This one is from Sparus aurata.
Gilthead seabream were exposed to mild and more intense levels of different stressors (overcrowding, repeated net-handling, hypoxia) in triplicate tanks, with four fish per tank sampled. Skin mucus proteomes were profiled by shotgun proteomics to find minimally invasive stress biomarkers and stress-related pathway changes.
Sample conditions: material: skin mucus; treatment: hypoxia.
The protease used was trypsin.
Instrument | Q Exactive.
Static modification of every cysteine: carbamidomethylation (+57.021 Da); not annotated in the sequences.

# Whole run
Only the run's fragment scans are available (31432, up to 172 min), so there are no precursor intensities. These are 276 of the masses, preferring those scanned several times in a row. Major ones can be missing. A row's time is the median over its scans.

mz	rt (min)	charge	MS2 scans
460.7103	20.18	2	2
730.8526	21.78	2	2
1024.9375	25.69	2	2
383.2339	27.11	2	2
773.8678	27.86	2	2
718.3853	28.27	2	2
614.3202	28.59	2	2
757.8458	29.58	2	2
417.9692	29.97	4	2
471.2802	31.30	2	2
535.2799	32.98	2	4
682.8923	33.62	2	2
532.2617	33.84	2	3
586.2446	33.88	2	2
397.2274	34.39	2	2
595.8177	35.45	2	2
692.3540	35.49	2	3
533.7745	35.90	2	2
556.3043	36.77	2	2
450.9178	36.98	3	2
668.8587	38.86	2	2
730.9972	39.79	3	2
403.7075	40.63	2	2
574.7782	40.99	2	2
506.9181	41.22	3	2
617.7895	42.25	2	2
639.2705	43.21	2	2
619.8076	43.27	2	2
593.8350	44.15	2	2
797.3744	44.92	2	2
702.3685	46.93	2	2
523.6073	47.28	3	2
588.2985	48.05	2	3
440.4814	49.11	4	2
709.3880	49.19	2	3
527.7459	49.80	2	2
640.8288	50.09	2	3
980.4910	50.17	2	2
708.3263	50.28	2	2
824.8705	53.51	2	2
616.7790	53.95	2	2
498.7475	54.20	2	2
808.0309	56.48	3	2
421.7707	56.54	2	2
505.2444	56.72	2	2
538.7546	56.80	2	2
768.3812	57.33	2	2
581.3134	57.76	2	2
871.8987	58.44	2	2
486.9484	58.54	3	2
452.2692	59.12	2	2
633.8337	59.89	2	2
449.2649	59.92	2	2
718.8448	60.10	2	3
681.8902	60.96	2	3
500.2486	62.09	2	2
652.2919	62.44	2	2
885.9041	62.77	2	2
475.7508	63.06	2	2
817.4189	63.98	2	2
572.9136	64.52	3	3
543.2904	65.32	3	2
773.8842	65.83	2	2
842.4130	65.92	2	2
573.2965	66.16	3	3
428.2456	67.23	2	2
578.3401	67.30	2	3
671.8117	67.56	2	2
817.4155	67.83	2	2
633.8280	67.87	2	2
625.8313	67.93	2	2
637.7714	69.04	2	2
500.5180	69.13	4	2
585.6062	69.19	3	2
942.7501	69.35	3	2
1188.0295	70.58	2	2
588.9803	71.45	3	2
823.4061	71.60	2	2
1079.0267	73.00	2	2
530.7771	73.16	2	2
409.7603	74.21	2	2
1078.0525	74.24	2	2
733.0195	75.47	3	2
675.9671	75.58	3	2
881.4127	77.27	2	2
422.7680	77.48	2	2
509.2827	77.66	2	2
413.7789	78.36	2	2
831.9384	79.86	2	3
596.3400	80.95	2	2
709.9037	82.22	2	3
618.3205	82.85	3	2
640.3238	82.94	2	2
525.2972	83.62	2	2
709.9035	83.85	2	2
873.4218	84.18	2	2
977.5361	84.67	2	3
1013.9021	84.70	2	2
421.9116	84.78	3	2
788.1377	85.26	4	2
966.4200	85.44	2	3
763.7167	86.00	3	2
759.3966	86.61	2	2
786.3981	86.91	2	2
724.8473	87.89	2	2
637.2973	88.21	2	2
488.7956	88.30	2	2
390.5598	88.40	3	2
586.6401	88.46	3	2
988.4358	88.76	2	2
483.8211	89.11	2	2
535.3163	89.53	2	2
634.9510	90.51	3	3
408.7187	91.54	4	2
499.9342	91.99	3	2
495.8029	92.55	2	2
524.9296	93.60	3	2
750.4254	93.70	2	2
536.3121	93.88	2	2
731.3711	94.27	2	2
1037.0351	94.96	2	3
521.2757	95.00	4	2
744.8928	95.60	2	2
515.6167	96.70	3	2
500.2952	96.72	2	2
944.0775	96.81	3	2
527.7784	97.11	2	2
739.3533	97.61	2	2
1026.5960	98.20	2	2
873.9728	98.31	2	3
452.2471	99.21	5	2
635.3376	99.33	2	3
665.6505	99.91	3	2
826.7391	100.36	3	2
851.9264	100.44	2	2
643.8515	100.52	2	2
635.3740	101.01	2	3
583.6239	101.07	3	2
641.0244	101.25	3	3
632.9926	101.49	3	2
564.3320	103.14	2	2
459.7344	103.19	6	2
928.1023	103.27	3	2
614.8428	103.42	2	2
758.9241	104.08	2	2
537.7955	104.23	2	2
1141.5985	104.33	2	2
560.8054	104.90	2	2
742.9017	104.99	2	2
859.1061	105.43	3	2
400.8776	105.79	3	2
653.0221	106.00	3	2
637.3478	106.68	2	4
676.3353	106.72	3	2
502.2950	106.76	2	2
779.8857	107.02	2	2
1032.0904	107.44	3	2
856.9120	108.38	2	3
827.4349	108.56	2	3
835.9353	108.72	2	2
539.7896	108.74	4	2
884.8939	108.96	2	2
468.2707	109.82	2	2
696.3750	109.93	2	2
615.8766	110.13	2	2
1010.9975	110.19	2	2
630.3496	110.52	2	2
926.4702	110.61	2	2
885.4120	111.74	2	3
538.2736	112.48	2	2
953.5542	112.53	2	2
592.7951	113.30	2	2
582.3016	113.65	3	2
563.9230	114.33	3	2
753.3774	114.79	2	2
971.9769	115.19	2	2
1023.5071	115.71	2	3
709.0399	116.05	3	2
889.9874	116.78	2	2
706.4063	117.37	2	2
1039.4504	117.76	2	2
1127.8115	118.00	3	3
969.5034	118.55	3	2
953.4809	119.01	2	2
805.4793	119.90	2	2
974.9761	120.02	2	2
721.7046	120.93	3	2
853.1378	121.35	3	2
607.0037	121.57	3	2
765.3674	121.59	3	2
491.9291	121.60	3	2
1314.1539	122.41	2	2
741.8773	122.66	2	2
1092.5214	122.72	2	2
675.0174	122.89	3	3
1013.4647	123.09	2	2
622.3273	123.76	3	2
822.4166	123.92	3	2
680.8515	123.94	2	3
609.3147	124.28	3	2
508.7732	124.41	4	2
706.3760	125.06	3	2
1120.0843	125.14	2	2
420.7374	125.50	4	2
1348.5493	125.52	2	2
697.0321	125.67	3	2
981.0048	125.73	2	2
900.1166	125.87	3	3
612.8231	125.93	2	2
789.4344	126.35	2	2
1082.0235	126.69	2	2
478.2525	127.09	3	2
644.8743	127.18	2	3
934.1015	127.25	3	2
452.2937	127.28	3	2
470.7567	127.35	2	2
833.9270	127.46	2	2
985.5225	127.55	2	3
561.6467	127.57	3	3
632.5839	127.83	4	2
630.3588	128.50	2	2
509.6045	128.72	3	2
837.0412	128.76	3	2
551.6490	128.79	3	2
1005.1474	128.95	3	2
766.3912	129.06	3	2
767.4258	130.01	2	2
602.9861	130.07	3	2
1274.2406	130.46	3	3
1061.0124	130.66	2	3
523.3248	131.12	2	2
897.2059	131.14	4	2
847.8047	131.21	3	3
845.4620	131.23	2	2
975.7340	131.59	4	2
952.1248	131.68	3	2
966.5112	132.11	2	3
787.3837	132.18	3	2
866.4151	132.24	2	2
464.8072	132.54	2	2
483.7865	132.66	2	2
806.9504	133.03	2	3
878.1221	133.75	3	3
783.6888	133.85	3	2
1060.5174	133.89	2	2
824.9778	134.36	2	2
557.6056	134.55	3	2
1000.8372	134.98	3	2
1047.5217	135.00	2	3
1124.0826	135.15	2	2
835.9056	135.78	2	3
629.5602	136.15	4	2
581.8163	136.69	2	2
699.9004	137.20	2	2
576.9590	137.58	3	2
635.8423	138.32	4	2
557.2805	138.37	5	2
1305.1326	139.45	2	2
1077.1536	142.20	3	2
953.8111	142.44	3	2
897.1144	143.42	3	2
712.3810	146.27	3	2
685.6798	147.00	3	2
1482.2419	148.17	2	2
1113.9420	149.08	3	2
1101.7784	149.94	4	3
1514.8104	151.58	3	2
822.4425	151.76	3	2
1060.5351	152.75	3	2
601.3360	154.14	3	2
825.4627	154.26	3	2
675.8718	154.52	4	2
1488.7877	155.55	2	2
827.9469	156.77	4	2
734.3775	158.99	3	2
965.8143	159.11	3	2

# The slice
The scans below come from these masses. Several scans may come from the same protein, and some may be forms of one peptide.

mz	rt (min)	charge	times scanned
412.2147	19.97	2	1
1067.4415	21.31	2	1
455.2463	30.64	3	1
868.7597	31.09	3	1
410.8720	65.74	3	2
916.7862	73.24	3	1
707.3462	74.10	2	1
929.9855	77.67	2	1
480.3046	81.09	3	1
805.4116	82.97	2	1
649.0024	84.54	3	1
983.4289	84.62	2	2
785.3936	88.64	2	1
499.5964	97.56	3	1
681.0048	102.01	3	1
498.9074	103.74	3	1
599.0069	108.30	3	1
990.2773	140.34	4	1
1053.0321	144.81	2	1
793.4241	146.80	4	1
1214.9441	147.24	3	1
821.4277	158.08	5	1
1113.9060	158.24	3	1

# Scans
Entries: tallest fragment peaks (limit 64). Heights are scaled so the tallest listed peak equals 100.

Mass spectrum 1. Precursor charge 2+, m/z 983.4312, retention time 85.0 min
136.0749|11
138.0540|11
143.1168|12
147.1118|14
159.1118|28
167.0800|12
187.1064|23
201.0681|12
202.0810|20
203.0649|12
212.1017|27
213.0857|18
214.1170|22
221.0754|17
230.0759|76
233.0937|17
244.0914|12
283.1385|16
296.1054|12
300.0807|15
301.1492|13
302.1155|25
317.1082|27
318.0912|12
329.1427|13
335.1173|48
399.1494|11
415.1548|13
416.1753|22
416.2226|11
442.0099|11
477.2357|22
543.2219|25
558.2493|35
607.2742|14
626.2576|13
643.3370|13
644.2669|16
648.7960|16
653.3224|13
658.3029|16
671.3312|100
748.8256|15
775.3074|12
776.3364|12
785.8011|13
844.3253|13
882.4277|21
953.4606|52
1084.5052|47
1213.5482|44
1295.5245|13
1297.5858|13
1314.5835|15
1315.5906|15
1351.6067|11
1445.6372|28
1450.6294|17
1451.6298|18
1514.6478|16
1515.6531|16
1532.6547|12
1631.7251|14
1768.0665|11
Peak assignments: 159.1118 internal SV-CO; 187.1064 internal SV; 202.0810 internal ND-CO; 203.0649 y2-H2O+; 212.1017 internal PN; 214.1170 internal VN; 221.0754 y2+; 230.0759 internal ND; 233.0937 internal TM; 283.1385 internal PNA; 301.1492 internal SVN; 317.1082 y3-H2O+; 318.0912 y3-NH3+; 329.1427 internal VND; 335.1173 y3+; 416.1753 y4-H2O+; 477.2357 b9++; 543.2219 internal PNAME; 558.2493 b5+; 607.2742 b11++; 643.3370 a6+; 644.2669 internal PNAMET; 648.7960 b12-H2O++; 653.3224 b6-H2O+; 671.3312 b6+; 882.4277 b8+; 953.4606 b9+; 1084.5052 b10+; 1213.5482 b11+; 1295.5245 y12+; 1314.5835 b12+; 1315.5906 b12+ M+1; 1445.6372 b13+; 1514.6478 b14-H2O+; 1515.6531 b14-NH3+; 1532.6547 b14+; 1631.7251 b15+
Suggested sequence: KQEGDLPNAMETMSVNDS - near certain

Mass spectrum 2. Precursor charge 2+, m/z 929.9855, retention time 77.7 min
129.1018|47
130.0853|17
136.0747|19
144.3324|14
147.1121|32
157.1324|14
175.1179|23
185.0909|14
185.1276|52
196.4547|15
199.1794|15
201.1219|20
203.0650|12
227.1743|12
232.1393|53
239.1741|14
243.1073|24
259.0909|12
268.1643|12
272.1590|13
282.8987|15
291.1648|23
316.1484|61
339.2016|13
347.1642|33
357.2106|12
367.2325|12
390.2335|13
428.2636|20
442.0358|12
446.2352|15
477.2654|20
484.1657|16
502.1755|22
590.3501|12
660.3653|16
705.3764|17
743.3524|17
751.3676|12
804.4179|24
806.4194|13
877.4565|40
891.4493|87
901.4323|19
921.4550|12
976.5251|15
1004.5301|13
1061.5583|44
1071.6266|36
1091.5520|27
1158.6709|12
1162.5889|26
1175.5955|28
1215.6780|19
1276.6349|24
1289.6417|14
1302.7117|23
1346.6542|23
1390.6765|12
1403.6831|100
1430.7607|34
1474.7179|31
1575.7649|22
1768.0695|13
Peak assignments: 157.1324 a2+; 175.1179 y1+; 185.1276 b2+; 201.1219 internal VT; 232.1393 y2+; 272.1590 internal AVT; 347.1642 y3+; 367.2325 b4-H2O+; 446.2352 y4+; 660.3653 y6+; 804.4179 y8+; 891.4493 y9+; 1004.5301 y10+; 1061.5583 y11+; 1175.5955 y12+; 1289.6417 y13+; 1346.6542 y14+; 1403.6831 y15+; 1474.7179 y16+; 1575.7649 y17+
Suggested sequence: LAVTAGGNNGLSGSTLVDGR - near certain

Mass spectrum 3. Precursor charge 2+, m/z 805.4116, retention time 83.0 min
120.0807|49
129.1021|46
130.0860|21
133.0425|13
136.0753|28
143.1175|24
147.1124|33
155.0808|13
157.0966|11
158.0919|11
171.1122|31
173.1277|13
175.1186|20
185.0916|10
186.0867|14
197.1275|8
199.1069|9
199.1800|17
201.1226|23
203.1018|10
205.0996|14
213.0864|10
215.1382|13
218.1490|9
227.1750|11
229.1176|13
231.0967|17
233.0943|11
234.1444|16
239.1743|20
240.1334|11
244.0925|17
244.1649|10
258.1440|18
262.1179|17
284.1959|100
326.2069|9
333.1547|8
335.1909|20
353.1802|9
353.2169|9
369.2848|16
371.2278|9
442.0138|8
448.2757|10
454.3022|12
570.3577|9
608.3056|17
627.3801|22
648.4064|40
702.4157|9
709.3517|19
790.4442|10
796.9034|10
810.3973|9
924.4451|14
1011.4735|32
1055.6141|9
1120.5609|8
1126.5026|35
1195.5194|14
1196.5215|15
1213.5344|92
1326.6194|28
Peak assignments: 129.1021 y1-H2O+; 130.0860 y1-NH3+; 133.0425 imm(C(cam)); 143.1175 a2+; 147.1124 y1+; 171.1122 b2+; 173.1277 internal LS-CO; 185.0916 internal TT-H2O; 197.1275 internal LT-H2O; 199.1800 internal LL-CO; 201.1226 internal LS; 203.1018 internal TT; 215.1382 internal LT; 227.1750 internal LL; 234.1444 y2+; 284.1959 b3+; 335.1909 y3+; 371.2278 internal GLLS; 448.2757 y4+; 608.3056 y5+; 709.3517 y6+; 810.3973 y7+; 924.4451 y8+; 1011.4735 y9+; 1126.5026 y10+; 1195.5194 y11-H2O+; 1196.5215 y11-H2O+ M+1; 1213.5344 y11+; 1326.6194 y12+
Suggested sequence: LGLLSDSNTTCLTSK - near certain

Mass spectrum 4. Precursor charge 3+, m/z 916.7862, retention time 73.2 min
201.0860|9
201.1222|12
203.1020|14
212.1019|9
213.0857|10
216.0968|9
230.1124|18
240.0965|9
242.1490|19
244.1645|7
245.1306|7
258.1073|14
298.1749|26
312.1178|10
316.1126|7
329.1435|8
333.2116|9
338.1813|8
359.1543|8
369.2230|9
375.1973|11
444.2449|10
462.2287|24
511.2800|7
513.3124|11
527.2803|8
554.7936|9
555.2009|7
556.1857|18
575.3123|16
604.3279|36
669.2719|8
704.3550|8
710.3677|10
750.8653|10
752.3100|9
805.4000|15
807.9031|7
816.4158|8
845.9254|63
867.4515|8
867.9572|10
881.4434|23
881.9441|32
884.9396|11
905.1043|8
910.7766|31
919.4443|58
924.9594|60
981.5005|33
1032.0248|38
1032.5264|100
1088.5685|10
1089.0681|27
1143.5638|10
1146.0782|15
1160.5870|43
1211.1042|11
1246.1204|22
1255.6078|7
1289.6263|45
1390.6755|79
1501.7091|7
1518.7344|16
Peak assignments: 230.1124 a2+; 240.0965 b2-H2O+; 258.1073 b2+; 312.1178 b3-NH3+; 316.1126 internal AED; 329.1435 b3+; 369.2230 y3+; 511.2800 y9++; 554.7936 y10++; 555.2009 b5-H2O+; 556.1857 b5-NH3+; 604.3279 y11++; 669.2719 b6-NH3+; 710.3677 y13++; 845.9254 y16++; 881.4434 y17++; 881.9441 y17++ M+1; 910.7766 prec-H2O+++; 924.9594 y18++; 981.5005 y19++; 1032.0248 y20++; 1088.5685 y21++; 1146.0782 y22++; 1246.1204 y24++
Suggested sequence: QEAEDLTLSAPSSPDVSPQSSPRPPR - near certain
Probably co-isolated: TTLQTEQLNTELSAER [z=2] - 203.1020 b2+; 375.1973 y3+; 444.2449 b4+; 462.2287 y4+; 575.3123 y5+; 704.3550 y6+; 805.4000 y7+; 919.4443 y8+; 1032.5264 y9+; 1160.5870 y10+; 1289.6263 y11+; 1390.6755 y12+; 1518.7344 y13+

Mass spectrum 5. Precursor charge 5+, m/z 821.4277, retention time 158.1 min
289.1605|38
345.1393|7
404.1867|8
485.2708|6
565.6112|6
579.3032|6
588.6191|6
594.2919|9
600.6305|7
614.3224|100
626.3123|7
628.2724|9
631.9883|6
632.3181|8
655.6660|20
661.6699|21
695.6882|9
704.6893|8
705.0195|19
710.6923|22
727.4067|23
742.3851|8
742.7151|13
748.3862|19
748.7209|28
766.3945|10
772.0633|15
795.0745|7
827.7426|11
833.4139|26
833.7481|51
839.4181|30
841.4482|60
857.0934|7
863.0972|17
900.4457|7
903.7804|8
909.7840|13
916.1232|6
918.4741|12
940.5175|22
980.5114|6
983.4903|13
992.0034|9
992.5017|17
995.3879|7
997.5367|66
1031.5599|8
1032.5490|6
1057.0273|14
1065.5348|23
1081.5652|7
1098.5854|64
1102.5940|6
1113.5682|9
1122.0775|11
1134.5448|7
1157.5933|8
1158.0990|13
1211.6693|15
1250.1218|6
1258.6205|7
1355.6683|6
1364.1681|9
Peak assignments: 289.1605 y3+; 345.1393 internal ASDA; 404.1867 y4+; 614.3224 y6+; 661.6699 b19+++; 710.6923 b20+++; 727.4067 y7+; 748.3862 b21+++; 748.7209 b21+++ M+1; 772.0633 b22+++; 839.4181 b24+++; 841.4482 y8+; 863.0972 b25+++; 940.5175 y9+; 980.5114 y10-NH3+; 983.4903 b19-NH3++; 992.0034 b19++; 992.5017 b19++ M+1; 997.5367 y10+; 1057.0273 b20-NH3++; 1065.5348 b20++; 1098.5854 y11+; 1113.5682 b21-NH3++; 1122.0775 b21++; 1157.5933 b22++; 1158.0990 b22++ M+1; 1211.6693 y12+; 1250.1218 b24-NH3++; 1258.6205 b24++; 1364.1681 b27-H2O++
Suggested sequence: QTHALGRPGEVEEVAHSIAFLASDAASFITGVNLPIDGGR - very likely
Probably co-isolated: FSPDKVDTMIVQAISLLDDLDK [z=3] - 918.4741 y8+; 1031.5599 y9+; 1102.5940 y10+; 1134.5448 b10+

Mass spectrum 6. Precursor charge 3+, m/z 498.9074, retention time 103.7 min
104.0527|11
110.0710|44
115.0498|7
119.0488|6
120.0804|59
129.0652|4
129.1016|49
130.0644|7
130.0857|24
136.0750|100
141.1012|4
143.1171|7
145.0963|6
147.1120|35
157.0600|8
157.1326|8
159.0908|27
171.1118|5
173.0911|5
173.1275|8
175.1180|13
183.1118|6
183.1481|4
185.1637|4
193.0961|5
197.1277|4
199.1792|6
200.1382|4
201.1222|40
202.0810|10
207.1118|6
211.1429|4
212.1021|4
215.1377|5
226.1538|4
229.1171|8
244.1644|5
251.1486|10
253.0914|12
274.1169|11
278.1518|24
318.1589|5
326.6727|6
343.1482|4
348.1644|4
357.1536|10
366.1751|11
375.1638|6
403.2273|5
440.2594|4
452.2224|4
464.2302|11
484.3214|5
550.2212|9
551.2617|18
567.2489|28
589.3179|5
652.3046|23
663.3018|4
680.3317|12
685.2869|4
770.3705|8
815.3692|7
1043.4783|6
Peak assignments: 104.0527 imm(M); 110.0710 imm(H); 129.1016 y1-H2O+; 130.0857 y1-NH3+; 136.0750 imm(Y); 147.1120 y1+; 159.0908 imm(W); 201.1222 internal DI-CO; 202.0810 b2+; 229.1171 internal DI; 251.1486 internal LH; 253.0914 internal HD; 274.1169 internal SW; 278.1518 y2+; 357.1536 internal TSW-H2O; 366.1751 internal LHD; 375.1638 internal TSW; 452.2224 b4+; 464.2302 y3+; 550.2212 b5-NH3+; 551.2617 y4+; 567.2489 b5+; 652.3046 y5+; 663.3018 b6-NH3+; 680.3317 b6+; 815.3692 y6+; 1043.4783 y8+
Suggested sequence: SNLHDIYTSWMK - near certain

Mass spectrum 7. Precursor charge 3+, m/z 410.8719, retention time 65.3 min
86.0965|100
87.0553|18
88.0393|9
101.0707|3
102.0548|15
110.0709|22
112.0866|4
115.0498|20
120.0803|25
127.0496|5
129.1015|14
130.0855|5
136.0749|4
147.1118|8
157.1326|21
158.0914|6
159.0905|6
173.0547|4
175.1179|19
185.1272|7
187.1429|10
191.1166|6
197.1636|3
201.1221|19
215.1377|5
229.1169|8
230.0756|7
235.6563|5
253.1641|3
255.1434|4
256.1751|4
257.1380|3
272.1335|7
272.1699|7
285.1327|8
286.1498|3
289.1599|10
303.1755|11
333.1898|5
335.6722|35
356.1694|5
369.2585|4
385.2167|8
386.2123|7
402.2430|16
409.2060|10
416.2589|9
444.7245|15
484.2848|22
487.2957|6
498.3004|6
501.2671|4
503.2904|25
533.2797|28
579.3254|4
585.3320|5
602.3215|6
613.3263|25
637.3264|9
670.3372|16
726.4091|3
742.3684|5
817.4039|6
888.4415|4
Peak assignments: 86.0965 imm(L/I); 87.0553 a2+; 88.0393 imm(D); 110.0709 imm(H); 112.0866 imm(R-NH3); 115.0498 b2+; 120.0803 imm(F); 157.1326 internal IA-CO; 158.0914 y1-NH3+; 173.0547 internal GD; 175.1179 y1+; 185.1272 internal IA; 201.1221 internal DI-CO; 229.1169 internal DI; 230.0756 b3+; 255.1434 y2-NH3+; 257.1380 internal FH-CO; 272.1699 y2+; 285.1327 internal FH; 335.6722 y5++; 356.1694 internal AFH; 386.2123 y3+; 409.2060 y6++; 444.7245 y7++; 501.2671 y8++; 533.2797 y4+; 670.3372 y5+; 817.4039 y6+; 888.4415 y7+
Suggested sequence: GGDIAFHFNPR - near certain
Probably co-isolated: IRDLEDALQR [z=3] - 303.1755 y2+; 385.2167 b3+; 416.2589 y3+; 487.2957 y4+; 498.3004 b4+; 602.3215 y5+; 742.3684 b6+

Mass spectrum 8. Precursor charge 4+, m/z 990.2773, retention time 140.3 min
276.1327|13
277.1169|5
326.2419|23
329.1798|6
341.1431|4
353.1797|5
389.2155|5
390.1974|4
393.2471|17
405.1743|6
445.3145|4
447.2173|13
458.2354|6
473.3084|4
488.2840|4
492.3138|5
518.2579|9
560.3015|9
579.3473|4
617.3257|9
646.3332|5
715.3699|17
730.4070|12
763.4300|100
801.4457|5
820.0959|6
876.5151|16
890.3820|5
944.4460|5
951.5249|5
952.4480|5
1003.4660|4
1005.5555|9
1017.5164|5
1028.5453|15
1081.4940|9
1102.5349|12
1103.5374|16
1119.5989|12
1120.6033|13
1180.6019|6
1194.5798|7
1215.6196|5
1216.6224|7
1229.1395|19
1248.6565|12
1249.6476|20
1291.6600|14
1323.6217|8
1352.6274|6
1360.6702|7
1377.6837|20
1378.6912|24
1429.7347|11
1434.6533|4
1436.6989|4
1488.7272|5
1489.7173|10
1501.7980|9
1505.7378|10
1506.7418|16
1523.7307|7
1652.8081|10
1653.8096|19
Peak assignments: 277.1169 b2+; 390.1974 b3+; 646.3332 b11++; 715.3699 y13++; 951.5249 b8+; 1229.1395 y23++; 1291.6600 b11+; 1429.7347 y13+; 1501.7980 b13+
Suggested sequence: FELITHPLPDQPLPPQSTLPHGLPPTSLSLETEVEK - toss-up

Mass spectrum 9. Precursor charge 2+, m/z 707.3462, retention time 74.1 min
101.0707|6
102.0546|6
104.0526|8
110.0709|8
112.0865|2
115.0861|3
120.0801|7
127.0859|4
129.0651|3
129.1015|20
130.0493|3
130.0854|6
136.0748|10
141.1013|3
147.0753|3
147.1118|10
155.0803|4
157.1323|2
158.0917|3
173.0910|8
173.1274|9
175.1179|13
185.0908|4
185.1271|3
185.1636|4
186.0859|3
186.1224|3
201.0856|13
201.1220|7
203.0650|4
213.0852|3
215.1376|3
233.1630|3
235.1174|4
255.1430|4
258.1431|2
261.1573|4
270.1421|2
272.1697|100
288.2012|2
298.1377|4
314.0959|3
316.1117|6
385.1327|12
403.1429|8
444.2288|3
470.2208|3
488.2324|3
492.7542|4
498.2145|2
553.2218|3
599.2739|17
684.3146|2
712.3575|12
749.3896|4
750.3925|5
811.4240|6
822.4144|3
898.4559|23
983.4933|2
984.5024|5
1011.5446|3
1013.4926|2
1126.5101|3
Peak assignments: 102.0546 imm(E); 112.0865 imm(R-NH3); 158.0917 y1-NH3+; 173.0910 a2+; 173.1274 internal SI-CO; 175.1179 y1+; 185.0908 internal PD-CO; 201.0856 b2+; 201.1220 internal SI; 203.0650 internal DS; 213.0852 internal PD; 255.1430 y2-NH3+; 272.1697 y2+; 316.1117 b3+; 385.1327 b4-H2O+; 403.1429 b4+; 498.2145 b5-H2O+; 599.2739 y5+; 684.3146 b7-H2O+; 712.3575 y6+; 811.4240 y7+; 898.4559 y8+; 1011.5446 y9+
Suggested sequence: AEDSISVLPDDPR - near certain

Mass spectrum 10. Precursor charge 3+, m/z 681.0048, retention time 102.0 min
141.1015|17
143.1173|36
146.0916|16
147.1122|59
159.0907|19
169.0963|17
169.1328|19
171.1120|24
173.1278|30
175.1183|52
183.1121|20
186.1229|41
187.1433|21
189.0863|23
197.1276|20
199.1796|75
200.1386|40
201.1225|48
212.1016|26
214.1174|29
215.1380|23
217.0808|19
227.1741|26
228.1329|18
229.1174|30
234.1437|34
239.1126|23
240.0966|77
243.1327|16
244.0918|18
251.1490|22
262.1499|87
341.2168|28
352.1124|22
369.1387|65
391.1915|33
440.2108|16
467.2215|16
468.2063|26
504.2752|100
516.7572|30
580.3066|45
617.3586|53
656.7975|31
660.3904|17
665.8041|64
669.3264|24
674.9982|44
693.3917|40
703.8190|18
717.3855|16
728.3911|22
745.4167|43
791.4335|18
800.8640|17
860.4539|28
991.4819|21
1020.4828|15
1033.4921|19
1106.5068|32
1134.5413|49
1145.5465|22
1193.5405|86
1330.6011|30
Peak assignments: 175.1183 y1+; 189.0863 internal ES-CO; 199.1796 internal LI-CO; 201.1225 internal EV-CO; 215.1380 internal LE-CO; 217.0808 internal ES; 227.1741 internal LI; 229.1174 internal EV; 239.1126 b2-H2O+; 240.0966 b2-NH3+; 243.1327 internal LE; 244.0918 internal DQ; 251.1490 internal IH; 262.1499 y2+; 369.1387 b3-NH3+; 391.1915 y3+; 467.2215 b4-H2O+; 468.2063 b4-NH3+; 504.2752 y4+; 516.7572 b9-H2O++; 580.3066 b5-H2O+; 617.3586 y5+; 656.7975 y11-H2O++; 665.8041 y11++; 674.9982 prec-H2O+++; 693.3917 b6-H2O+; 703.8190 b12-H2O++; 728.3911 y6-NH3+; 745.4167 y6+; 991.4819 y8+; 1033.4921 b9-NH3+; 1106.5068 y9+; 1193.5405 y10+; 1330.6011 y11+
Suggested sequence: QQEVLIHSDMDQILESR - near certain

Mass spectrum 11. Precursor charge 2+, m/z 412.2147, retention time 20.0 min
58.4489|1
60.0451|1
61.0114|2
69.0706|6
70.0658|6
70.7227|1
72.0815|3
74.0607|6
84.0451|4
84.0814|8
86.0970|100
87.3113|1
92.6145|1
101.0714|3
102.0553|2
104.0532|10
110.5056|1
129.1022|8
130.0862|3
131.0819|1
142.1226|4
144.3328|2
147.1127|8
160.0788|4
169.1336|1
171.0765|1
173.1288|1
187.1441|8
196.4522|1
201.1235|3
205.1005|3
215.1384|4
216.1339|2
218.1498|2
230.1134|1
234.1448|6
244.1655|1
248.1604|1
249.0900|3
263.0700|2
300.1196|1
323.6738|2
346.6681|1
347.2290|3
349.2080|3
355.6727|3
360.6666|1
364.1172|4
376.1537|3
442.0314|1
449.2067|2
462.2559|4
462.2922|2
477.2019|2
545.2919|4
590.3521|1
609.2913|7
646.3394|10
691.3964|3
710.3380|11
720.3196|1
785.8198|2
Peak assignments: 60.0451 imm(S); 74.0607 imm(T); 84.0814 imm(K-NH3); 86.0970 imm(L/I); 104.0532 imm(M); 129.1022 y1-H2O+; 130.0862 y1-NH3+; 147.1127 y1+; 173.1288 internal IS-CO; 187.1441 a2+; 201.1235 internal IS; 215.1384 b2+; 216.1339 y2-H2O+; 234.1448 y2+; 249.0900 internal TM(+15.99); 263.0700 internal M(+15.99)D; 323.6738 y6-CH4SO++; 346.6681 y6-H2O++; 347.2290 y3+; 355.6727 y6++; 364.1172 internal TM(+15.99)D; 376.1537 internal M(+15.99)DI; 449.2067 a4+; 462.2559 y4+; 477.2019 b4+; 545.2919 y5-CH4SO+; 609.2913 y5+; 646.3394 y6-CH4SO+; 710.3380 y6+
Suggested sequence: ITM(+15.99)DISK - near certain

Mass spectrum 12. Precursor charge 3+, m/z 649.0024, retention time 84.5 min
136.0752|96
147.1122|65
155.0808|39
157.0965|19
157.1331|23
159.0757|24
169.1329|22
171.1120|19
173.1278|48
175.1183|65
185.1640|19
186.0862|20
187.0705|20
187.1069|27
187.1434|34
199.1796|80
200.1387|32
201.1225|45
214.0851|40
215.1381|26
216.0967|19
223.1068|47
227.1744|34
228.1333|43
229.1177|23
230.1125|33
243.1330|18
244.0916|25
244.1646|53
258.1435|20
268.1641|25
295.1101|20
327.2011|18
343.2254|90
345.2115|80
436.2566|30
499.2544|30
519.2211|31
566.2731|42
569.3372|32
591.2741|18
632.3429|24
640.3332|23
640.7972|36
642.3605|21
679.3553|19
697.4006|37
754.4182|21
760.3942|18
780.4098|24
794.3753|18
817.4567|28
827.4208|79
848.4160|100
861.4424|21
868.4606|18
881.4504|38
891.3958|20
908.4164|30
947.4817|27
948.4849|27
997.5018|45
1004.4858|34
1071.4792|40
Peak assignments: nothing assigned
Suggested sequence: not identified

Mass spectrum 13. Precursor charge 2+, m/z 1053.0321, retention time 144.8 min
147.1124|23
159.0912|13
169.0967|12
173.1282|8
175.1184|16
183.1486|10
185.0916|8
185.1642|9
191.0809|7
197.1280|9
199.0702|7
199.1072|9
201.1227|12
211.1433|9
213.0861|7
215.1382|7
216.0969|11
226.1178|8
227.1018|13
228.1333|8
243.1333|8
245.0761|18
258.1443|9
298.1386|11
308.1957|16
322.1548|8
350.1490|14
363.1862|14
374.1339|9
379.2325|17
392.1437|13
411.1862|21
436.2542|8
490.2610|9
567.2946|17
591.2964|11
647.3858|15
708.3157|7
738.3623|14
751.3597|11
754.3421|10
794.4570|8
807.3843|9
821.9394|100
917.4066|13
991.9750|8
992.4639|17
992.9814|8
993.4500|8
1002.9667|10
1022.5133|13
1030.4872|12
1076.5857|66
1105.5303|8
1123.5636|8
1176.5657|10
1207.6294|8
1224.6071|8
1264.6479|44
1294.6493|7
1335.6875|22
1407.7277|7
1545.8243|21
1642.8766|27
Peak assignments: 169.0967 internal AP; 175.1184 y1+; 183.1486 internal PL-CO; 197.1280 internal PV; 211.1433 internal PL; 245.0761 b2+; 308.1957 internal PPL; 374.1339 b3-H2O+; 379.2325 internal APPL; 392.1437 b3+; 436.2542 internal PPLAG; 567.2946 internal PPLAGM; 647.3858 y5+; 794.4570 y6+; 821.9394 y15++; 1076.5857 y9+; 1207.6294 y10+; 1264.6479 y11+; 1335.6875 y12+; 1545.8243 y14+; 1642.8766 y15+
Suggested sequence: EDFAPPLAGMPGQFPVYLR - near certain

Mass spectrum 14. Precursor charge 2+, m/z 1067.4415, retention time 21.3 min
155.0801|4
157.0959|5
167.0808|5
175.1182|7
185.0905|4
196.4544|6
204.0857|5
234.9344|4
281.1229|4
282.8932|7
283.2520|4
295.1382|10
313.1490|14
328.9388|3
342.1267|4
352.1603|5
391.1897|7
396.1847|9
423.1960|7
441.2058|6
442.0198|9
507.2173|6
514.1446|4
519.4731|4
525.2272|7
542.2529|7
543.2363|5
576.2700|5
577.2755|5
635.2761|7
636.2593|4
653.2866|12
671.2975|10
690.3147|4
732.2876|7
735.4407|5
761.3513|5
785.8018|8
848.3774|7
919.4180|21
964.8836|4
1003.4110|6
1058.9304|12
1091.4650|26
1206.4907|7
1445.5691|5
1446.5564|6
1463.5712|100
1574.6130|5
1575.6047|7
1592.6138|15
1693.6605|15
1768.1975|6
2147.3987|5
Peak assignments: 155.0801 internal GP; 157.0959 internal PS-CO; 167.0808 internal PS-H2O; 175.1182 y1+; 185.0905 internal PS; 295.1382 b4-H2O+; 313.1490 b4+; 391.1897 y3+; 423.1960 b5-H2O+; 441.2058 b5+; 525.2272 b6-NH3+; 542.2529 b6+; 543.2363 internal PSQTE; 576.2700 y5+; 653.2866 b7-H2O+; 671.2975 b7+; 690.3147 y6+; 732.2876 y14++; 761.3513 y7+; 848.3774 y8+; 919.4180 y9+; 1003.4110 y19++; 1058.9304 prec-NH3++; 1091.4650 y11+; 1206.4907 y12+; 1445.5691 y14-H2O+; 1446.5564 y14-NH3+; 1463.5712 y14+; 1574.6130 y15-H2O+; 1575.6047 y15-H2O+ M+1; 1592.6138 y15+; 1693.6605 y16+
Suggested sequence: AGPSQTEPCDGDASANGQSER - near certain

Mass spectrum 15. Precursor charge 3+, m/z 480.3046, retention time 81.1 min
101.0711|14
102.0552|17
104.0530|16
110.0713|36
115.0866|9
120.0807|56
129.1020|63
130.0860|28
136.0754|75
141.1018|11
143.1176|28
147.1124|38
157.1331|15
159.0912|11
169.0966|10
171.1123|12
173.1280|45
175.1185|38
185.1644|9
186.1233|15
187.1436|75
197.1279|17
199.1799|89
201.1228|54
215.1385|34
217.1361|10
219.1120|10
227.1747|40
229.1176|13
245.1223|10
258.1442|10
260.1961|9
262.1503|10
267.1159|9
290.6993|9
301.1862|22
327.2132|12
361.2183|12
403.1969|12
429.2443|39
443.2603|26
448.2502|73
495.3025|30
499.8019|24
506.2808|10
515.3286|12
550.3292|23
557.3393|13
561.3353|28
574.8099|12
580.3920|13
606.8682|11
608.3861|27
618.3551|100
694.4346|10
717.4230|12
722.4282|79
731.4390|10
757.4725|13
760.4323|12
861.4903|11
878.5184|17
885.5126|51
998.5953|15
Peak assignments: 129.1020 y1-H2O+; 130.0860 y1-NH3+; 147.1124 y1+; 199.1799 a2+; 201.1228 y2-NH3+; 227.1747 b2+; 429.2443 y4+; 443.2603 y9++; 499.8019 y10++; 550.3292 y11++; 557.3393 y5+; 606.8682 y12++; 885.5126 y9+; 998.5953 y10+
Suggested sequence: LLITIGGTIKPNAK - near certain

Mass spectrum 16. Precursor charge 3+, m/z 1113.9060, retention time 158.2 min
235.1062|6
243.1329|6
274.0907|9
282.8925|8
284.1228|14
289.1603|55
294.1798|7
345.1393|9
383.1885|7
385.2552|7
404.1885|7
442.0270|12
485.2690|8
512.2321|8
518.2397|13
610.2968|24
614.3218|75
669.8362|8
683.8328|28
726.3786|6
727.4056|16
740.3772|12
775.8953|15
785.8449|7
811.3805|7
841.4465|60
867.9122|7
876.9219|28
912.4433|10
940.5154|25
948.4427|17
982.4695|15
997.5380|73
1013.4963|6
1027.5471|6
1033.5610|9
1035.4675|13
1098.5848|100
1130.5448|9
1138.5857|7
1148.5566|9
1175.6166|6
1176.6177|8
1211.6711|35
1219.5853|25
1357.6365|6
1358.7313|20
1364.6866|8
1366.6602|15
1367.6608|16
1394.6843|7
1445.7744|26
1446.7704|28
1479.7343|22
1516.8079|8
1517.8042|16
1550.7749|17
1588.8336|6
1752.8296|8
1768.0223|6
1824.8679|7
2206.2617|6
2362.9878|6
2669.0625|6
Against scan 5, this peptide measures about 763.41 Da lighter. The peaks in common include scan 5's y4+, y6+, y7+, y8+, y9+, y10+, y11+ and y12+. Shifted by that mass, divided by the ion's charge: that scan's b19++ to 610.2968 (b12++ here), b20++ to 683.8328 (b13++ here), b21++ to 740.3772 (b14++ here), b22++ to 775.8953 (b15++ here), b24++ to 876.9219 (b17++ here).
Peak assignments: 235.1062 internal SF; 284.1228 b3+; 289.1603 y3+; 345.1393 internal ASDA; 383.1885 b4+; 404.1885 y4+; 512.2321 b5+; 518.2397 b10++; 610.2968 b12++; 614.3218 y6+; 683.8328 b13++; 727.4056 y7+; 740.3772 b14++; 775.8953 b15++; 811.3805 b8+; 841.4465 y8+; 867.9122 b17-H2O++; 876.9219 b17++; 912.4433 b18++; 940.5154 y9+; 948.4427 b9+; 982.4695 b20-H2O++; 997.5380 y10+; 1035.4675 b10+; 1098.5848 y11+; 1130.5448 b11-H2O+; 1148.5566 b11+; 1211.6711 y12+; 1219.5853 b12+; 1358.7313 y13+; 1366.6602 b13+; 1367.6608 b13+ M+1; 1445.7744 y14+; 1446.7704 y14+ M+1; 1479.7343 b14+; 1516.8079 y15+; 1550.7749 b15+; 1752.8296 b17+
Suggested sequence: PGEVEEVAHSIAFLASDAASFITGVNLPIDGGR - near certain

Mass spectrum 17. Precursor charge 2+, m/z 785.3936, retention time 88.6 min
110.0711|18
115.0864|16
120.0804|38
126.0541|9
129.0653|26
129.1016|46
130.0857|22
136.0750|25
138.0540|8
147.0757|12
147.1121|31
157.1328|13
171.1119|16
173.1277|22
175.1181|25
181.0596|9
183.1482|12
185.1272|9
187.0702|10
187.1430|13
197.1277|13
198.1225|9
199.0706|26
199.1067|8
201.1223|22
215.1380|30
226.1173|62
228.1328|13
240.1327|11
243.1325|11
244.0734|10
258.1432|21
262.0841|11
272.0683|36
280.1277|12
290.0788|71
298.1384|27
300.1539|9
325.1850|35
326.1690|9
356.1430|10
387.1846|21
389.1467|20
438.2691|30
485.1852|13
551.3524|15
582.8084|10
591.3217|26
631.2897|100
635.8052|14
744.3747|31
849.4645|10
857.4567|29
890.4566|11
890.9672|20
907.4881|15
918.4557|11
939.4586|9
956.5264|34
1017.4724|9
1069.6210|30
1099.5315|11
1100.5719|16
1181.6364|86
Peak assignments: 129.1016 y1-H2O+; 130.0857 y1-NH3+; 147.1121 y1+; 258.1432 y2-H2O+; 262.0841 a2+; 272.0683 b2-H2O+; 290.0788 b2+; 325.1850 internal VPQ; 356.1430 internal PEE; 387.1846 y3-H2O+; 389.1467 b3+; 438.2691 internal PQVL; 485.1852 internal PEEE; 551.3524 internal PQVLL; 582.8084 y10-NH3++; 591.3217 y10++; 631.2897 y5+; 744.3747 y6+; 857.4567 y7+; 956.5264 y8+; 1181.6364 y10+
Suggested sequence: ECVPQVLLPEEEK - near certain

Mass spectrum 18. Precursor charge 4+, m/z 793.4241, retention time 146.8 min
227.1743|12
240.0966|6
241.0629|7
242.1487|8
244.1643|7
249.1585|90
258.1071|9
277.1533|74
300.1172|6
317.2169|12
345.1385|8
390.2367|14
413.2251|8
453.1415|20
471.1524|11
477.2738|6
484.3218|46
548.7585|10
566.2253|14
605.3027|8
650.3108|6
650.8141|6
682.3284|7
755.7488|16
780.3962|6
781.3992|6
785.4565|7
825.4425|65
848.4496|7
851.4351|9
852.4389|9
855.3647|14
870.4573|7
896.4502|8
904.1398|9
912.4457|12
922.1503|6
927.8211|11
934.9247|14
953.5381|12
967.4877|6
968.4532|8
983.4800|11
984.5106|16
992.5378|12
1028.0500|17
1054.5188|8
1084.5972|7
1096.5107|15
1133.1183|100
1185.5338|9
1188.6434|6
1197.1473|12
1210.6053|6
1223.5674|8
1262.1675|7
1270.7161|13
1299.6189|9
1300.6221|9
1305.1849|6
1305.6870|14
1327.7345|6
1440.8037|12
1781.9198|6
Peak assignments: 227.1743 internal LI; 240.0966 internal EQ-H2O; 249.1585 a2+; 258.1071 internal EQ; 277.1533 b2+; 345.1385 internal SEQ; 390.2367 b3+; 413.2251 y7++; 477.2738 y8++; 484.3218 y4+; 755.7488 y19+++; 825.4425 y7+; 870.4573 y22+++; 896.4502 b23+++; 904.1398 y23+++; 927.8211 y24+++; 953.5381 y8+; 992.5378 y16++; 1028.0500 y17++; 1084.5972 y18++; 1133.1183 y19++; 1188.6434 y20-NH3++; 1197.1473 y20++; 1305.1849 y22++; 1305.6870 y22++ M+1
Suggested sequence: YLIATSEQPIAAFLRDEWLKPEDLPVR - very likely

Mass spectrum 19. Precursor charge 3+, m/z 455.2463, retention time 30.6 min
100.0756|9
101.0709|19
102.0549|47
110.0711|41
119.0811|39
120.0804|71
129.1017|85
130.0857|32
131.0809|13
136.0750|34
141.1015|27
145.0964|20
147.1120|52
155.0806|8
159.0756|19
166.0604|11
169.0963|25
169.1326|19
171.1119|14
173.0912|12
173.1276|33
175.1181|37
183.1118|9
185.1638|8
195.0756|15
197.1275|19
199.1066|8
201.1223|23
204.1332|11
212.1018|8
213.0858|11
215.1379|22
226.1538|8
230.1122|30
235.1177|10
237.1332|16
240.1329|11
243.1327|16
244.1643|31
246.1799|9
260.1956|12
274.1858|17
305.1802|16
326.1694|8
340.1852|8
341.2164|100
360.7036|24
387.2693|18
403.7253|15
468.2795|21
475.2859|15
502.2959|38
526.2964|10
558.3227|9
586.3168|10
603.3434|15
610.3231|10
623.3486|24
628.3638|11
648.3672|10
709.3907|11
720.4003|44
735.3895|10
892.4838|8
Peak assignments: 101.0709 imm(Q); 102.0549 imm(E); 110.0711 imm(H); 129.1017 y1-H2O+; 130.0857 y1-NH3+; 147.1120 y1+; 212.1018 b2-H2O+; 213.0858 b2-NH3+; 230.1122 b2+; 260.1956 y2+; 326.1694 b3-NH3+; 360.7036 y6++; 526.2964 y4+; 623.3486 y5+; 720.4003 y6+; 892.4838 y8+
Suggested sequence: TQLETAPPHELK - near certain

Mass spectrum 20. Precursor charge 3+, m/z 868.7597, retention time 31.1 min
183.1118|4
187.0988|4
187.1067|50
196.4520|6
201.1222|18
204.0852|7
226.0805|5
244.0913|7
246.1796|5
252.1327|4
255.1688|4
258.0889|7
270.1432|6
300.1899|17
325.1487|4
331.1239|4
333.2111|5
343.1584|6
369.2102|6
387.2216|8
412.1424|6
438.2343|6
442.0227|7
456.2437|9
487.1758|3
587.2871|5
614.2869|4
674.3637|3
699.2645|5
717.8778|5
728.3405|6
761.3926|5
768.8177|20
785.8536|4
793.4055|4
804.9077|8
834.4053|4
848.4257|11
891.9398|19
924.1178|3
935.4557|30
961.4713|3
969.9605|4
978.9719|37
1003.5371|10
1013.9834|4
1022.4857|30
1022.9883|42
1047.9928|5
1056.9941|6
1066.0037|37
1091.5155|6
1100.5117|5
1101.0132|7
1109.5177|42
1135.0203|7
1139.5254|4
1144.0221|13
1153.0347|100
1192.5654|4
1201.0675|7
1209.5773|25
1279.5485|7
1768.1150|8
Peak assignments: nothing assigned
Suggested sequence: not identified

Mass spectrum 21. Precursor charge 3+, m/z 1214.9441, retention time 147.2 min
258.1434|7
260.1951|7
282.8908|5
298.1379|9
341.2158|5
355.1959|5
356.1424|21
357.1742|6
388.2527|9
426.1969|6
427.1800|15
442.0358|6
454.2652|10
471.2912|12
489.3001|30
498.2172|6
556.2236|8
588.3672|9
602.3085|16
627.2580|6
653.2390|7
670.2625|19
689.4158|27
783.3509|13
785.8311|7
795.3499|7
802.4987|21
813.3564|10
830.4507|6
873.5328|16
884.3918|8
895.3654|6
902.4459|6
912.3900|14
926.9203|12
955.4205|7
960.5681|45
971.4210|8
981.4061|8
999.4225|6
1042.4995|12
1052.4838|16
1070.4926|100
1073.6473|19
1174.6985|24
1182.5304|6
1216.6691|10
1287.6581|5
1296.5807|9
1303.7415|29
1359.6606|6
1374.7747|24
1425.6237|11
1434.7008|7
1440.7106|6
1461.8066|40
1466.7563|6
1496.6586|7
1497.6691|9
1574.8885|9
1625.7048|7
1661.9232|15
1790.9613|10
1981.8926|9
Peak assignments: 258.1434 b2+; 260.1951 y2+; 355.1959 b3+; 356.1424 internal PEE; 357.1742 internal ENL; 388.2527 y3+; 427.1800 internal PEEA; 454.2652 b4+; 471.2912 y4-H2O+; 489.3001 y4+; 498.2172 internal PVGED; 556.2236 internal PEEAE; 588.3672 y5+; 627.2580 internal PVGEDE; 670.2625 internal PEEAEN; 689.4158 y6+; 802.4987 y7+; 813.3564 b15++; 873.5328 y8+; 884.3918 b8+; 926.9203 b17++; 960.5681 y9+; 971.4210 b9+; 1042.4995 a10+; 1052.4838 b10-H2O+; 1070.4926 b10+; 1073.6473 y10+; 1174.6985 y11+; 1296.5807 b12+; 1303.7415 y12+; 1374.7747 y13+; 1425.6237 b13+; 1461.8066 y14+; 1496.6586 b14+; 1497.6691 b14+ M+1; 1574.8885 y15+; 1625.7048 b15+; 1661.9232 y16+; 1790.9613 y17+; 1981.8926 b18+
Suggested sequence: KEPVGEDESVPEEAENLESLSAETLSALTVTQIK - near certain

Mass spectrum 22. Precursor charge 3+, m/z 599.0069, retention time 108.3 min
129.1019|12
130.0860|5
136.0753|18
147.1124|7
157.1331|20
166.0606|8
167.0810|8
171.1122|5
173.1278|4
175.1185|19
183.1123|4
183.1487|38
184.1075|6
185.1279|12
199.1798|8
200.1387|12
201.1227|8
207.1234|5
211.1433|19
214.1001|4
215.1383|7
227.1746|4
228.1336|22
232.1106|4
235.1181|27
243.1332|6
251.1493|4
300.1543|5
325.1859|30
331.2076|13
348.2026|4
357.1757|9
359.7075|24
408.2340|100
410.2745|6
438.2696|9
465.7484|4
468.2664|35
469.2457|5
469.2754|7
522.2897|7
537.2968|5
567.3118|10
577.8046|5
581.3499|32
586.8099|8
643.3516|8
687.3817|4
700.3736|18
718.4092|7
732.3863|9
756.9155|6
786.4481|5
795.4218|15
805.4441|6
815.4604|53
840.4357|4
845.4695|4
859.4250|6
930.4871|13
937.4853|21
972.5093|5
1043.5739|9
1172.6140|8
Peak assignments: nothing assigned
Suggested sequence: no confident match

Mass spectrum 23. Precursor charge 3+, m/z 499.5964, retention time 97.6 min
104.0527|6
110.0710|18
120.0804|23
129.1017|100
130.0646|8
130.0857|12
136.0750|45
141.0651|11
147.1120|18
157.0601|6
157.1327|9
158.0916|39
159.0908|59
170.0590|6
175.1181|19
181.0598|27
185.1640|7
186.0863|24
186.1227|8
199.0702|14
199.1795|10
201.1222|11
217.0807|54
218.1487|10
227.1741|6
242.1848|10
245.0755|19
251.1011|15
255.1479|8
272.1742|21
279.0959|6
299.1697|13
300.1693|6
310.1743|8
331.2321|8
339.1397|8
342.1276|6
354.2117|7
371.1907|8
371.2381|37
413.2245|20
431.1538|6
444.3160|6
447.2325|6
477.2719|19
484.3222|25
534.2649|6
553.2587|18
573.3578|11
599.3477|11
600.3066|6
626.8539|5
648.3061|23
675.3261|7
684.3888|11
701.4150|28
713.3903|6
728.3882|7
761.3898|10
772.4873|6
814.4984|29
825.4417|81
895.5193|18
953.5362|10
Compared with scan 18, the neutral mass is about 1673.90 Da lighter. Recurring here: scan 18's y4+, y7+, y7++, y8+ and y8++.
Peak assignments: 158.0916 y1-NH3+; 159.0908 imm(W); 175.1181 y1+; 186.1227 y3++; 217.0807 a2+; 245.0755 b2+; 342.1276 internal PED; 354.2117 y3-NH3+; 371.2381 y3+; 413.2245 y7++; 431.1538 b3+; 477.2719 y8++; 484.3222 y4+; 599.3477 y5+; 626.8539 y10++; 728.3882 y6+; 825.4417 y7+; 953.5362 y8+
Suggested sequence: DEWLKPEDLPVR - near certain
Probably co-isolated: NALQELLAK [z=2] - 147.1120 y1+; 186.0863 b2+; 218.1487 y2+; 299.1697 b3+; 331.2321 y3+; 444.3160 y4+; 573.3578 y5+; 701.4150 y6+; 814.4984 y7+

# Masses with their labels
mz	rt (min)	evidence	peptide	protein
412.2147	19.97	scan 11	ITM(+15.99)DISK	Galectin (A0A671TPT3)
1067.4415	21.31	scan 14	AGPSQTEPCDGDASANGQSER	USP11
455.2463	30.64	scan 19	TQLETAPPHELK	usp24
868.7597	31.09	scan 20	unlabelled	-
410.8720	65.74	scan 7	GGDIAFHFNPR	a variant or close relative of Galectin (A0A671TPT3)
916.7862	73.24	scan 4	QEAEDLTLSAPSSPDVSPQSSPRPPR	usp24
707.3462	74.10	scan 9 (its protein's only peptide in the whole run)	AEDSISVLPDDPR	CHURC1 (rests on one peptide)
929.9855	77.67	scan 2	LAVTAGGNNGLSGSTLVDGR	usp24
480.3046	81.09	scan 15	LLITIGGTIKPNAK	Galectin (A0A671TPT3)
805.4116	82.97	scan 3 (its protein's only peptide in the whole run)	LGLLSDSNTTCLTSK	MED24 (rests on one peptide)
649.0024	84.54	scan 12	unlabelled	-
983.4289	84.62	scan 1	KQEGDLPNAMETMSVNDS	SARS1
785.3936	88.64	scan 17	ECVPQVLLPEEEK	ARHGEF6
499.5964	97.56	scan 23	DEWLKPEDLPVR	SARS1
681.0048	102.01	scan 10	QQEVLIHSDMDQILESR	niban1a
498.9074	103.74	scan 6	SNLHDIYTSWMK	Uncharacterized protein (A0A671X5H1)
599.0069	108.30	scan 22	unlabelled	-
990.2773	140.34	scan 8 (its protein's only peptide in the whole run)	FELITHPLPDQPLPPQSTLPHGLPPTSLSLETEVEK (uncertain)	SKIC2, if the peptide is right (rests on one peptide)
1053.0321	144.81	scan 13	EDFAPPLAGMPGQFPVYLR	niban1a
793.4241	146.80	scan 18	YLIATSEQPIAAFLRDEWLKPEDLPVR	SARS1
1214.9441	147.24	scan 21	KEPVGEDESVPEEAENLESLSAETLSALTVTQIK	SARS1
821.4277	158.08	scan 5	QTHALGRPGEVEEVAHSIAFLASDAASFITGVNLPIDGGR	Zgc:101858 (A0A671XMP5)
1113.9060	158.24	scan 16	PGEVEEVAHSIAFLASDAASFITGVNLPIDGGR	Zgc:101858 (A0A671XMP5)

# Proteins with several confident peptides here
- Scans 1, 18, 21 and 23: 4 peptides of Serine--tRNA ligase, cytoplasmic (SARS1, A0A671UBC4). These scans cover residues 113-146, 309-335 and 536-553 of its 553 residues.
- Scans 2, 4 and 19: 3 peptides of Ubiquitin carboxyl-terminal hydrolase 24 (usp24, A0A671UTA1). These scans cover residues 684-703, 2061-2086 and 2435-2446 of its 2616 residues.
- Scans 5 and 16: 2 peptides of Zgc:101858 (zgc:101858, A0A671XMP5). These scans cover residues 249-288 of its 294 residues.
- Scans 7, 11 and 15: 3 peptides of Galectin (LOC115597236, A0A671TPT3) or of its close relatives.
- Scans 10 and 13: 2 peptides of Niban apoptosis regulator 1a (niban1a, A0A671URX7). These scans cover residues 147-165 and 302-318 of its 981 residues.